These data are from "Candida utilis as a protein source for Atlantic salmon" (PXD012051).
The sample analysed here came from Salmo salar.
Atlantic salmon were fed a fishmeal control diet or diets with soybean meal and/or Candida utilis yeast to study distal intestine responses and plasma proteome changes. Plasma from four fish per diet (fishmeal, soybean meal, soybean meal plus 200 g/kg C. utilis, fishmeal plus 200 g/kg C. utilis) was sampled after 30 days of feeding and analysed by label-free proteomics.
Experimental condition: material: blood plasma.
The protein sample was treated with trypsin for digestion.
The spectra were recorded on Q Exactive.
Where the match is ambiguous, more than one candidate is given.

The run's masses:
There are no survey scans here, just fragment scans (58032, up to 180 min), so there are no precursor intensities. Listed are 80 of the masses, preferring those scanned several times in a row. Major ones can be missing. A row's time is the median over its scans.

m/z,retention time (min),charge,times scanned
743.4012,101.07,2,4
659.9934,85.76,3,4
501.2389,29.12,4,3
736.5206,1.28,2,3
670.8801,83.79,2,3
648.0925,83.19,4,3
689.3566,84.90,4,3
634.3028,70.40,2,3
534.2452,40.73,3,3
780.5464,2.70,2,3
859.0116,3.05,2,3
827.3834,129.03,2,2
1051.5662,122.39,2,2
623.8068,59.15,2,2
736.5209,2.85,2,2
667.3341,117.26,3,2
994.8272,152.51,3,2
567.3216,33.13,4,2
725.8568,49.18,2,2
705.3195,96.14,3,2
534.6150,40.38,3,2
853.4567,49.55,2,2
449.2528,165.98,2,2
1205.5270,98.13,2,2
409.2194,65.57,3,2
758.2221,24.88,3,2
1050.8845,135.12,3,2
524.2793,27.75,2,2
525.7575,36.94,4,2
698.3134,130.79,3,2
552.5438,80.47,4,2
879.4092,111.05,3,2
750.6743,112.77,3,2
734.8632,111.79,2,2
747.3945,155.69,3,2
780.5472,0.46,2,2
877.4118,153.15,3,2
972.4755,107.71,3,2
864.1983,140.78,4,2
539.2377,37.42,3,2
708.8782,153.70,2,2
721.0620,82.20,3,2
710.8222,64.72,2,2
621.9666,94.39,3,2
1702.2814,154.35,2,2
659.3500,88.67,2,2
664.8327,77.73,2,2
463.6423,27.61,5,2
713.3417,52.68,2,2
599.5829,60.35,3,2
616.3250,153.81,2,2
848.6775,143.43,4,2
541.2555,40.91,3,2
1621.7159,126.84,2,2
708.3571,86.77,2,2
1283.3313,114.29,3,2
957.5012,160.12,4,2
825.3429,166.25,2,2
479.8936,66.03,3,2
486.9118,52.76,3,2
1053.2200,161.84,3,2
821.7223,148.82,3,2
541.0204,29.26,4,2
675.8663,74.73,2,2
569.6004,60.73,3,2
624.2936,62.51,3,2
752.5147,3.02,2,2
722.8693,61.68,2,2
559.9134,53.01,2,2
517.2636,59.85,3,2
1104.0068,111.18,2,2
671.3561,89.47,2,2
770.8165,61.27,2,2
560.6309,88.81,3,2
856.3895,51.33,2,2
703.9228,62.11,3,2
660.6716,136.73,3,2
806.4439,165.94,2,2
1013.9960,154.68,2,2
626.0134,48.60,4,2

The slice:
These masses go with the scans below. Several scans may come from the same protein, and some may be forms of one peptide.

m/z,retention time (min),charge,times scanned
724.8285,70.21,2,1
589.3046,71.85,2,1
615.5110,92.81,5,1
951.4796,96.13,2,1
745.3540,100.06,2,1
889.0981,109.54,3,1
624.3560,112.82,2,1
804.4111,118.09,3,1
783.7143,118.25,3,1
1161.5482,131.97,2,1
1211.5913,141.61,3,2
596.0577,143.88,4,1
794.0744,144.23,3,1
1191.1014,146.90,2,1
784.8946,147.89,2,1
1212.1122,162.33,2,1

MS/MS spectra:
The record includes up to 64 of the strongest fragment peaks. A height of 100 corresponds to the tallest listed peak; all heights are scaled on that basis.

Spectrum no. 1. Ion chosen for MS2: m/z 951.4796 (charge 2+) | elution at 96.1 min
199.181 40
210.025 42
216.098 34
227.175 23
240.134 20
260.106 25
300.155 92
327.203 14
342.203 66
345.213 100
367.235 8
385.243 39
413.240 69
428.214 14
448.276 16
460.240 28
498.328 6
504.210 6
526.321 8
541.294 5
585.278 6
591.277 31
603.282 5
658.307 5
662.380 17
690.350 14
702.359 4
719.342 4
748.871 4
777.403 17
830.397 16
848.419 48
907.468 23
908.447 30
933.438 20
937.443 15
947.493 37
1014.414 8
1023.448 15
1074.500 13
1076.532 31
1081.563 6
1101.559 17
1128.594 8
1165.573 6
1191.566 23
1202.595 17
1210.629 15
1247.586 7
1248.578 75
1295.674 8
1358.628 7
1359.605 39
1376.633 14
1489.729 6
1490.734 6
Fragment matches: 345.213 [y3], 300.155 [internal-LDA], 1248.578 [y12], 413.240 [b4], 342.203 [b3], 848.419 [y8], 199.181 [a2], 1359.605 [y13-17], 385.243 [a4], 947.493 [y9], 1076.532 [y10], 591.277 [y5], 460.240 [y4], 227.175 [b2], 1191.566 [y11], 830.397 [y8-18], 1376.633 [y13], 690.350 [y6], 327.203 [y3-18], 428.214 [internal-DALQ], 526.321 [b5], 1358.628 [y13-18], 1490.734 [y14 isotope], 498.328 [a5], 1489.729 [y14]
What it could be:
1. ILDALQGN[Deamidated]EVGTVMDPTK (99%)

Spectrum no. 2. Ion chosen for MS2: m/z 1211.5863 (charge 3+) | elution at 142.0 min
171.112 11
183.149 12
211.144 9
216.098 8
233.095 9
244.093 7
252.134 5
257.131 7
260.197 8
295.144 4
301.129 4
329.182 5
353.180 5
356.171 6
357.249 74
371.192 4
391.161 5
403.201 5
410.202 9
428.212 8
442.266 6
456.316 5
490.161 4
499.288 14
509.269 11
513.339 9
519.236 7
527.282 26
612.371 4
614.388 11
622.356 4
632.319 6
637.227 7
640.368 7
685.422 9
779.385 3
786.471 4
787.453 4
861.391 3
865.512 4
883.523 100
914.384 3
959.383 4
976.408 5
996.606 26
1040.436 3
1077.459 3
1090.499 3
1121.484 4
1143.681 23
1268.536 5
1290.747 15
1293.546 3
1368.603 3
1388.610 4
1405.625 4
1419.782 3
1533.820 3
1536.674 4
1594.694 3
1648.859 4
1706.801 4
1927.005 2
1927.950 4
Fragment matches: 883.523 [y9], 357.249 [y3], 527.282 [internal-PTATGV], 996.606 [y10], 1143.681 [y11], 1290.747 [y12], 183.149 [internal-LP-28], 171.112 [b2], 614.388 [y6], 211.144 [internal-LP], 513.339 [y5], 685.422 [y7], 233.095 [internal-MT], 216.098 [internal-TN], 428.212 [internal-PTATG], 260.197 [y2], 519.236 [internal-FAHY], 244.093 [internal-NE], 442.266 [y9^2+], 356.171 [internal-FAH], 391.161 [internal-NEF], 329.182 [internal-ATGV], 403.201 [b4], 456.316 [y4], 976.408 [b9], 371.192 [internal-PTAT], 490.161 [internal-MDNE], 1648.859 [y15], 786.471 [y8], 301.129 [internal-HY], 865.512 [y9-18], 295.144 [internal-FF], 959.383 [b9-17], 1706.801 [b15], 1419.782 [y13], 1533.820 [y14]
What it could be:
1. GLMTNTDNEVFAHYIFMDNEFFLPTATGVPLK (99%)

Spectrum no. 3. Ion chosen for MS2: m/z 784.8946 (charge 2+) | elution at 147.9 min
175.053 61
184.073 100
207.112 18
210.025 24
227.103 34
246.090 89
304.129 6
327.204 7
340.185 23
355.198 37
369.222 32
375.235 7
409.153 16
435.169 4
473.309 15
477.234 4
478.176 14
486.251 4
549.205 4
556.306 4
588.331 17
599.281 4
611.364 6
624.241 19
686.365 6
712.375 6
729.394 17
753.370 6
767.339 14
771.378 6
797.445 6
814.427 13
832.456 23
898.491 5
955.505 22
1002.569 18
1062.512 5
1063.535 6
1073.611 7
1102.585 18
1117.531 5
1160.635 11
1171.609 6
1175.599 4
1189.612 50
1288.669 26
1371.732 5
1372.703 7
Fragment matches: 246.090 [b2], 175.053 [b1], 832.456 [y7], 624.241 [b6], 1002.569 [y9], 588.331 [y5], 409.153 [b3], 473.309 [y4], 478.176 [b4-18], 1160.635 [y11], 1073.611 [y10], 327.204 [internal-NVL], 549.205 [b5-18]
What it could be:
1. [Carbamyl]-MAYSAGLMIDNVLK (90%)

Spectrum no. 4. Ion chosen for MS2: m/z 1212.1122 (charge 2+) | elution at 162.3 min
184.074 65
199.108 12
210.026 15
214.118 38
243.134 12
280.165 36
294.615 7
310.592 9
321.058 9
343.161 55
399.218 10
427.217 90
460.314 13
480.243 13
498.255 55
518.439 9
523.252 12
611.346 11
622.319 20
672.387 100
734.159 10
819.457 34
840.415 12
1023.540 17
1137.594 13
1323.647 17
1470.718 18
Fragment matches: 672.387 [y6], 427.217 [internal-EPTV], 498.255 [internal-PTVEA], 343.161 [b3], 214.118 [b2], 819.457 [y7], 622.319 [b6-18], 1470.718 [y13], 1323.647 [y12], 1023.540 [y9], 460.314 [y4], 1137.594 [y10], 243.134 [internal-LE], 199.108 [internal-PT], 840.415 [b8], 523.252 [b5-18]
What it could be:
1. [Carbamyl]-GLEPTVEALFGENGFFPDTVLK (40%)
2. something else (60%)

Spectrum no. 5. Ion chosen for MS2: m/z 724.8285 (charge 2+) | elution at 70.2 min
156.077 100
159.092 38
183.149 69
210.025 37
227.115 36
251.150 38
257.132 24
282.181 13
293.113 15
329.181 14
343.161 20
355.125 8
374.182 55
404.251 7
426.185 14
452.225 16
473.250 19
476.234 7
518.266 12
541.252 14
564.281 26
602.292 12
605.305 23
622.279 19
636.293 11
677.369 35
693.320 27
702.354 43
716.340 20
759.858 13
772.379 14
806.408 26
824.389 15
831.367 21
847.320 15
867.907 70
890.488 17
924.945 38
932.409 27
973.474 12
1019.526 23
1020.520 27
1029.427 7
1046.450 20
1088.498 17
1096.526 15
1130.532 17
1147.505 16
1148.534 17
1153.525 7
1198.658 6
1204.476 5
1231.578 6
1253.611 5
Fragment matches: 156.077 [y1], 374.182 [y3], 227.115 [y2], 932.409 [y8], 831.367 [y7], 716.340 [y6], 343.161 [internal-NEV], 1046.450 [y9], 473.250 [y4], 1147.505 [y10], 602.292 [y5], 1029.427 [y9-17]
What it could be:
1. GLMTNTDNEVFAH (99%)

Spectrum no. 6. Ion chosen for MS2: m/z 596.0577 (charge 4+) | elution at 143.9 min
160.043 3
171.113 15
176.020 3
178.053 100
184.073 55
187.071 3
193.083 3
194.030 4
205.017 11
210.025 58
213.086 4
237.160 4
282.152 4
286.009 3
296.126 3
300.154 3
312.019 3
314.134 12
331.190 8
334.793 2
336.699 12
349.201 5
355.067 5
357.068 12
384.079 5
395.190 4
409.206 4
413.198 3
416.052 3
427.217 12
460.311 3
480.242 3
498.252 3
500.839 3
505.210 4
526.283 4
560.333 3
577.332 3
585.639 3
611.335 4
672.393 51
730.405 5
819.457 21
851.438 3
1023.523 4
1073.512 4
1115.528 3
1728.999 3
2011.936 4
Fragment matches: 672.393 [y6], 819.457 [y7], 171.113 [b2], 314.134 [internal-PDT], 336.699 [y6^2+], 427.217 [internal-EPTV], 526.283 [internal-PDTVL], 611.335 [internal-PTVEAL], 480.242 [b5-18], 460.311 [y4], 498.252 [b5], 413.198 [internal-PDTV], 300.154 [b3]
What it could be:
1. GLEPTVEALFGENGFFPDTVLK selected as M+1 (80%)
2. GLEPTVEALFGEN[Deamidated]GFFPDTVLK (5%)

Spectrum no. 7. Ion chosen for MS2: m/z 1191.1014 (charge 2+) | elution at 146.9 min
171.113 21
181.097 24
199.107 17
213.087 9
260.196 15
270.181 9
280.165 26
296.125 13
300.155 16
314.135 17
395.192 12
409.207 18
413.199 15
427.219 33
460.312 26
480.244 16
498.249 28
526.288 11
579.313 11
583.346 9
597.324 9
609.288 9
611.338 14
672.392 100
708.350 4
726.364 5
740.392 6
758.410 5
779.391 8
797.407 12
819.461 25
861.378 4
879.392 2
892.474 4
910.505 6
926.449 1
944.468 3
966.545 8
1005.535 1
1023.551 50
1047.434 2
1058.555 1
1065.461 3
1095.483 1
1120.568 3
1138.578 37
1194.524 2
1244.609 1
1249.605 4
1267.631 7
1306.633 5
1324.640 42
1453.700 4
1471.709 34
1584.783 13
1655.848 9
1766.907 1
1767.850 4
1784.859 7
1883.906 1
Fragment matches: 672.392 [y6], 1023.551 [y9], 1324.640 [y12], 1138.578 [y10], 1471.709 [y13], 427.219 [internal-EPTV], 498.249 [b5], 460.312 [y4], 819.461 [y7], 181.097 [internal-PT-18], 171.113 [b2], 314.135 [internal-PDT], 199.107 [internal-PT], 300.155 [b3], 480.244 [b5-18], 260.196 [y2], 611.338 [internal-PTVEAL], 296.125 [internal-PDT-18], 1584.783 [y14], 797.407 [b8], 526.288 [internal-PDTVL], 579.313 [b6-18], 213.087 [internal-PD], 597.324 [b6], 1655.848 [y15], 779.391 [b8-18], 1267.631 [y11], 1784.859 [y16], 726.364 [b7], 1306.633 [y12-18], 708.350 [b7-18], 1249.605 [y11-18], 1767.850 [y16-17], 1453.700 [y13-18], 892.474 [b9-18], 1120.568 [y10-18], 1005.535 [y9-18]
What it could be:
1. GLEPTVEALFGEN[Deamidated]GFFPDTVLK (99%)

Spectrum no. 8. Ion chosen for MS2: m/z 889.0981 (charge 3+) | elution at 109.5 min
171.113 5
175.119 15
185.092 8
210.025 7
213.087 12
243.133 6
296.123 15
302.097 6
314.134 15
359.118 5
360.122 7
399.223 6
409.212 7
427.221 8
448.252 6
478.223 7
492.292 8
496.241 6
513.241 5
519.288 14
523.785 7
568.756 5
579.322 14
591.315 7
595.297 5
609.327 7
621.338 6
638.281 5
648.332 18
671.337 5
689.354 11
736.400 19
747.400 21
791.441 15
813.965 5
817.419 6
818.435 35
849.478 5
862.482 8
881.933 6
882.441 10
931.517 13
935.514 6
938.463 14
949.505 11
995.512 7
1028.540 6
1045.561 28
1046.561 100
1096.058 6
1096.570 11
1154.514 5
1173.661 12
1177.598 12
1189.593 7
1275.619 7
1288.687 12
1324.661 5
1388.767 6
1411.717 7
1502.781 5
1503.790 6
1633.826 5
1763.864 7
Fragment matches: 1046.561 [y10], 175.119 [y1], 791.441 [y7], 296.123 [internal-TPD-18], 314.134 [internal-TPD], 579.322 [b6], 931.517 [y9-18], 1177.598 [y11], 949.505 [y9], 427.221 [internal-ITPD], 862.482 [y8], 492.292 [y4], 523.785 [y10^2+], 1411.717 [y13], 1275.619 [y23^2+], 360.122 [internal-PDM[Oxidation]], 621.338 [y5], 1028.540 [y10-18], 1154.514 [b11], 513.241 [b10^2+], 1324.661 [y12], 568.756 [b11-18^2+]
What it could be:
1. GGLHITPDM[Oxidation]SEVSFMPSAGIEFVAR selected as M+1 (95%)

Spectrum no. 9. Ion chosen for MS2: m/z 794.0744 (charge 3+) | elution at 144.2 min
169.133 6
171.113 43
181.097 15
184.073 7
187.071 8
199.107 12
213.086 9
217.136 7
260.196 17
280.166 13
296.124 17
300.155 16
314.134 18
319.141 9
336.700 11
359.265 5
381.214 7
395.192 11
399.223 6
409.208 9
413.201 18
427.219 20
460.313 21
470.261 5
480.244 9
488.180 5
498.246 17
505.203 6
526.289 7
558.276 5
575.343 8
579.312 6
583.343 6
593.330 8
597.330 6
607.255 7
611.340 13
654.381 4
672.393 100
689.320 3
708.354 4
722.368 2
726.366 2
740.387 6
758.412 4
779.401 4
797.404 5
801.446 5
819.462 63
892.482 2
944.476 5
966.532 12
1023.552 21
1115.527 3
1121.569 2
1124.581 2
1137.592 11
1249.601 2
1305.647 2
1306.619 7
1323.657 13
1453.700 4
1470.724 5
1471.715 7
Against scan 7, this peptide measures about 0.99 Da lighter. The peaks in common include scan 7's b6, b7, b8, y2, y4, y6, y7 and y9. Shifted by that mass: scan 7's y10 to 1137.592, y12 to 1323.657, y13 to 1470.724.
Fragment matches: 672.393 [y6], 819.462 [y7], 171.113 [b2], 460.313 [y4], 1023.552 [y9], 427.219 [internal-EPTV], 413.201 [internal-PDTV], 314.134 [internal-PDT], 296.124 [internal-PDT-18], 260.196 [y2], 300.155 [b3], 181.097 [internal-PT-18], 611.340 [internal-PTVEAL], 1323.657 [y12], 966.532 [y8], 199.107 [internal-PT], 336.700 [y6^2+], 1137.592 [y10], 480.244 [b5-18], 213.086 [internal-PD], 319.141 [internal-NGF], 187.071 [internal-GE], 575.343 [y5], 1306.619 [y12-17], 526.289 [internal-PDTVL], 1471.715 [y13 isotope], 597.330 [b6], 579.312 [b6-18], 801.446 [y7-18], 359.265 [y3], 797.404 [b8], 1470.724 [y13], 779.401 [b8-18], 654.381 [y6-18], 1453.700 [y13-17], 708.354 [b7-18], 892.482 [b9-18], 726.366 [b7], 1305.647 [y12-18], 1249.601 [y11-17]
What it could be:
1. GLEPTVEALFGENGFFPDTVLK (99%)

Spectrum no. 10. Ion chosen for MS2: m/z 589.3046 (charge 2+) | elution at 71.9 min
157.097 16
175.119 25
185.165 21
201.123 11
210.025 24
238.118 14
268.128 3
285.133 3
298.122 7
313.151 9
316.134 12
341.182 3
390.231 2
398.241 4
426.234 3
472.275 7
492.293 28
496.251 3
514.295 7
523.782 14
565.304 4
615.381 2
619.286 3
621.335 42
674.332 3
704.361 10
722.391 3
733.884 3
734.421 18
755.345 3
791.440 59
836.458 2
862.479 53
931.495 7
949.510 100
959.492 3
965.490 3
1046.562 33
Fragment matches: 949.510 [y9], 791.440 [y7], 862.479 [y8], 621.335 [y5], 1046.562 [y10], 492.293 [y4], 175.119 [y1], 734.421 [y6], 523.782 [y10^2+], 316.134 [b3], 313.151 [internal-PSAG], 298.122 [b3-18], 931.495 [y9-18], 426.234 [internal-PSAGI]
What it could be:
1. MPSAGIEFVAR (99%)

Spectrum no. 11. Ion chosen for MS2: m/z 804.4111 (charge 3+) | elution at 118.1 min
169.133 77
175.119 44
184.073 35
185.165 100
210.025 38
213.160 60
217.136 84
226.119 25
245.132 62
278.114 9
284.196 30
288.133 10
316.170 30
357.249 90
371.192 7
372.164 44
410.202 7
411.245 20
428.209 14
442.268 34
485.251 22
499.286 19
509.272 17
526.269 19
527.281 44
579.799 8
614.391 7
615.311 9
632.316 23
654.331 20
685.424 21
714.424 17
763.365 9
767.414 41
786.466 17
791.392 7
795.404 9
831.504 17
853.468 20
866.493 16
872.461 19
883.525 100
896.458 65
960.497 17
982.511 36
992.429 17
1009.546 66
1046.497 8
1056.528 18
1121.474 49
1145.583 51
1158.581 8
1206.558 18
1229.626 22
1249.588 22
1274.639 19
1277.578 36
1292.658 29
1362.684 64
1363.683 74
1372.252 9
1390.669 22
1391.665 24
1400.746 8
Relative to scan 2, the neutral mass is about 1221.53 Da lighter. Shared peaks include scan 2's y3, y6, y7, y8, y9 and y9^2+.
Fragment matches: 883.525 [y9], 357.249 [y3], 1121.474 [b9], 372.164 [b3], 527.281 [internal-PTATGV], 767.414 [y14^2+], 442.268 [y9^2+], 632.316 [b5], 485.251 [b4], 685.424 [y7], 992.429 [b8], 786.466 [y8], 866.493 [y9-17], 763.365 [b6], 371.192 [internal-PTAT], 614.391 [y6]
What it could be:
1. AHYIFMDNEFFLPTATGVPLK (99%)

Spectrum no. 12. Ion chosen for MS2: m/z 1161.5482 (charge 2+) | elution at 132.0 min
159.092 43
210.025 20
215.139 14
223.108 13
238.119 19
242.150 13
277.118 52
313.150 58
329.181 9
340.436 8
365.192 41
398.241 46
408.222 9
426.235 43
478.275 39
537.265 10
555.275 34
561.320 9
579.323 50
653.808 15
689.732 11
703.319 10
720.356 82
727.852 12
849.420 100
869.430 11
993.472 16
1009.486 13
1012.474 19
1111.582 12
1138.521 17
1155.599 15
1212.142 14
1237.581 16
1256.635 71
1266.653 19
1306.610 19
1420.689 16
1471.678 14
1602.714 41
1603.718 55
Fragment matches: 720.356 [y7], 313.150 [internal-PSAG], 1603.718 [b15 isotope], 277.118 [y2-18], 579.323 [b6], 426.235 [internal-PSAGI], 1602.714 [b15], 365.192 [b4], 478.275 [b5], 555.275 [internal-PSAGIE], 1306.610 [b13-18], 1138.521 [b11], 1237.581 [b12], 653.808 [b13-18^2+], 1471.678 [b14], 242.150 [internal-AGI], 1009.486 [b10], 329.181 [internal-SAGI], 561.320 [b6-18]
What it could be:
1. GGLHITPDMSEVSFMPSAGIEF (90%)

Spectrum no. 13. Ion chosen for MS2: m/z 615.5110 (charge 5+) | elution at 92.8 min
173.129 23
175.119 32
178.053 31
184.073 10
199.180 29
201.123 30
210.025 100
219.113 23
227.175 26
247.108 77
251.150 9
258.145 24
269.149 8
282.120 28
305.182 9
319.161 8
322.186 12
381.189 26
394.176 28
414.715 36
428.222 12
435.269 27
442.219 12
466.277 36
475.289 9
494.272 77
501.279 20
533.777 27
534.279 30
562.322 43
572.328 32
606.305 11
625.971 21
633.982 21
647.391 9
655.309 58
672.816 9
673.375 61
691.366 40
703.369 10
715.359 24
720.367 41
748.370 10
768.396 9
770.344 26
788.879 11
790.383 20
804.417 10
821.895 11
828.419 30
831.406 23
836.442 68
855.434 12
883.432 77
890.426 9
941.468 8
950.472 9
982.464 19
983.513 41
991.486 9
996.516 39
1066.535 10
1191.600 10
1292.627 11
Fragment matches: 494.272 [b5], 883.432 [b8], 562.322 [y6], 720.367 [b7], 691.366 [y7], 996.516 [b9], 414.715 [y8^2+], 466.277 [a5], 828.419 [y8], 201.123 [y2-17], 282.120 [internal-GSH], 381.189 [b4], 715.359 [y13^2+], 258.145 [internal-LSG], 625.971 [y17^3+], 442.219 [b8^2+], 855.434 [a8], 788.879 [y14^2+], 703.369 [internal-PEYLLS], 1191.600 [y11], 475.289 [y5], 305.182 [y3], 991.486 [y9]
What it could be:
1. VGSHIPEYLLSGLEM[Oxidation]HTSLYHESGLSAK selected as M+2 (98%)

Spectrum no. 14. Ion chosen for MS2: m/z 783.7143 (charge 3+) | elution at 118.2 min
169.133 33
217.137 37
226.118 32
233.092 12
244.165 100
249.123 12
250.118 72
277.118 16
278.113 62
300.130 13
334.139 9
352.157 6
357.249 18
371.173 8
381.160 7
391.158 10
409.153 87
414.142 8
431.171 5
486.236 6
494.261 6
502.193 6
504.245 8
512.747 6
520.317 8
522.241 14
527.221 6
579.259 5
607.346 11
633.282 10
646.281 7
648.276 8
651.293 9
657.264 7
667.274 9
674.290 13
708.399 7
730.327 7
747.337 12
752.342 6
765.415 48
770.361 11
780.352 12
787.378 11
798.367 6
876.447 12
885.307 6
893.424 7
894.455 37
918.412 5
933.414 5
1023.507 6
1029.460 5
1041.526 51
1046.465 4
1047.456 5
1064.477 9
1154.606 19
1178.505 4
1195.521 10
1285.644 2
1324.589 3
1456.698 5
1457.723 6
Fragment matches: 244.165 [y2], 409.153 [b3], 250.118 [a2], 278.113 [b2], 1041.526 [y9], 765.415 [y7], 894.455 [y8], 1154.606 [y10], 357.249 [y3], 277.118 [internal-FE], 522.241 [b4], 300.130 [internal-QGN], 249.123 [internal-FE-28], 747.337 [b7-18], 876.447 [y8-18], 607.346 [y5], 1195.521 [b11], 334.139 [internal-FEG], 1064.477 [b10], 648.276 [b6-18], 520.317 [y4], 708.399 [y6], 893.424 [b8], 381.160 [a3], 1023.507 [y9-18], 512.747 [y9-17^2+], 1047.456 [b10-17], 431.171 [internal-QGNM], 579.259 [b5], 1456.698 [y13], 933.414 [b9-17], 1178.505 [b11-17], 1046.465 [b10-18], 1285.644 [y11]
What it could be:
1. NYMIGSVQGNMLFEGTSYLPK (99%)

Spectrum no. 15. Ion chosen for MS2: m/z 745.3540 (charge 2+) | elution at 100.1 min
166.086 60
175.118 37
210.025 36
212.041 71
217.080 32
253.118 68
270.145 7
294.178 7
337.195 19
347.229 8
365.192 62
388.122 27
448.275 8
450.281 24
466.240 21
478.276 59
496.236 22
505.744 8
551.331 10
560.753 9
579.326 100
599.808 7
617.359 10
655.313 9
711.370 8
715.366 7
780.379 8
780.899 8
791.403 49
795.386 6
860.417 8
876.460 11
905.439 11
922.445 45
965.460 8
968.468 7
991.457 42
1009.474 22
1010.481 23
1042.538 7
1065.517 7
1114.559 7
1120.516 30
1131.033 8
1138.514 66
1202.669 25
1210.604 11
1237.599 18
Compared with scan 12, this peptide measures about 832.39 Da lighter. Shared peaks include that scan's b4, b5, b6, b10 and b11.
Fragment matches: 579.326 [b6], 253.118 [y2], 1138.514 [b11], 365.192 [b4], 166.086 [y1], 478.276 [b5], 791.403 [b8], 922.445 [b9], 991.457 [b10-18], 217.080 [internal-SE], 1120.516 [b11-18], 450.281 [a5], 1010.481 [b10 isotope], 1009.474 [b10], 496.236 [b10-18^2+], 337.195 [a4], 551.331 [a6], 560.753 [b11-18^2+]
What it could be:
1. GGLHITPDMSEVSF (99%)

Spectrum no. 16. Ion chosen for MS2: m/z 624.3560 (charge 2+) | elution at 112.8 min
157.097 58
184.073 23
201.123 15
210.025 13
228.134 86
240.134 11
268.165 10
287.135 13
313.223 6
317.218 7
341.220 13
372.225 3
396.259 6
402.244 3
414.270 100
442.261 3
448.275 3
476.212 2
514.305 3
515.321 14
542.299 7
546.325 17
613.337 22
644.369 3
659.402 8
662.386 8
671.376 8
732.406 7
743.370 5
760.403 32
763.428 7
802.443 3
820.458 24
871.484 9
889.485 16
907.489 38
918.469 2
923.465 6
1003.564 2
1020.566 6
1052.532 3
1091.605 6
Fragment matches: 414.270 [y4], 228.134 [b2], 157.097 [b1], 907.489 [y9], 820.458 [y8], 889.485 [y9-18], 201.123 [internal-LS], 515.321 [y5], 341.220 [b3], 268.165 [internal-PGI], 662.386 [y6], 317.218 [y3], 763.428 [y7], 1091.605 [y11], 313.223 [a3], 396.259 [y4-18], 1020.566 [y10], 644.369 [y6-18], 802.443 [y8-18]
What it could be:
1. [Carbamyl]-IALSGTFTPGIK (90%)

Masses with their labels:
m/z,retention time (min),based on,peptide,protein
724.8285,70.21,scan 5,GLMTNTDNEVFAH,apobb.1
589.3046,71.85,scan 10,MPSAGIEFVAR,apobb.1
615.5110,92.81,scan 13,VGSHIPEYLLSGLEM[Oxidation]HTSLYHESGLSAK selected as M+2,apobb.1
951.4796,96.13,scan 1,ILDALQGN[Deamidated]EVGTVMDPTK,apobb.1
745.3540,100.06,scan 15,GGLHITPDMSEVSF,apobb.1
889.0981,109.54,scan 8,GGLHITPDM[Oxidation]SEVSFMPSAGIEFVAR selected as M+1,apobb.1
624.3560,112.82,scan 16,[Carbamyl]-IALSGTFTPGIK,apobb.1
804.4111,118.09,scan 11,AHYIFMDNEFFLPTATGVPLK,apobb.1
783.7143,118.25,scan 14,NYMIGSVQGNMLFEGTSYLPK,apobb.1
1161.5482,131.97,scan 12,GGLHITPDMSEVSFMPSAGIEF,apobb.1
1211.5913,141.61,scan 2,GLMTNTDNEVFAHYIFMDNEFFLPTATGVPLK,apobb.1
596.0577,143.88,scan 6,GLEPTVEALFGENGFFPDTVLK selected as M+1 (uncertain),apobb.1
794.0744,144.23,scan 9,GLEPTVEALFGENGFFPDTVLK,apobb.1
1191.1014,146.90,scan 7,GLEPTVEALFGEN[Deamidated]GFFPDTVLK,apobb.1
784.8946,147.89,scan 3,[Carbamyl]-MAYSAGLMIDNVLK,apobb.1
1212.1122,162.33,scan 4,[Carbamyl]-GLEPTVEALFGENGFFPDTVLK (only a guess),"apobb.1, if the peptide is right"

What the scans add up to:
- Scans 1, 2, 3, 5, 6, 7, 8, 9, 10, 11, 12, 13, 14, 15 and 16: 13 peptides of Apolipoprotein B-100 isoform X1 (apobb.1, A0A1S3M8X5). These scans cover residues 600-617, 621-641, 667-688, 770-783 and 792-888 of its 3630 residues. Scan 4 may belong here too.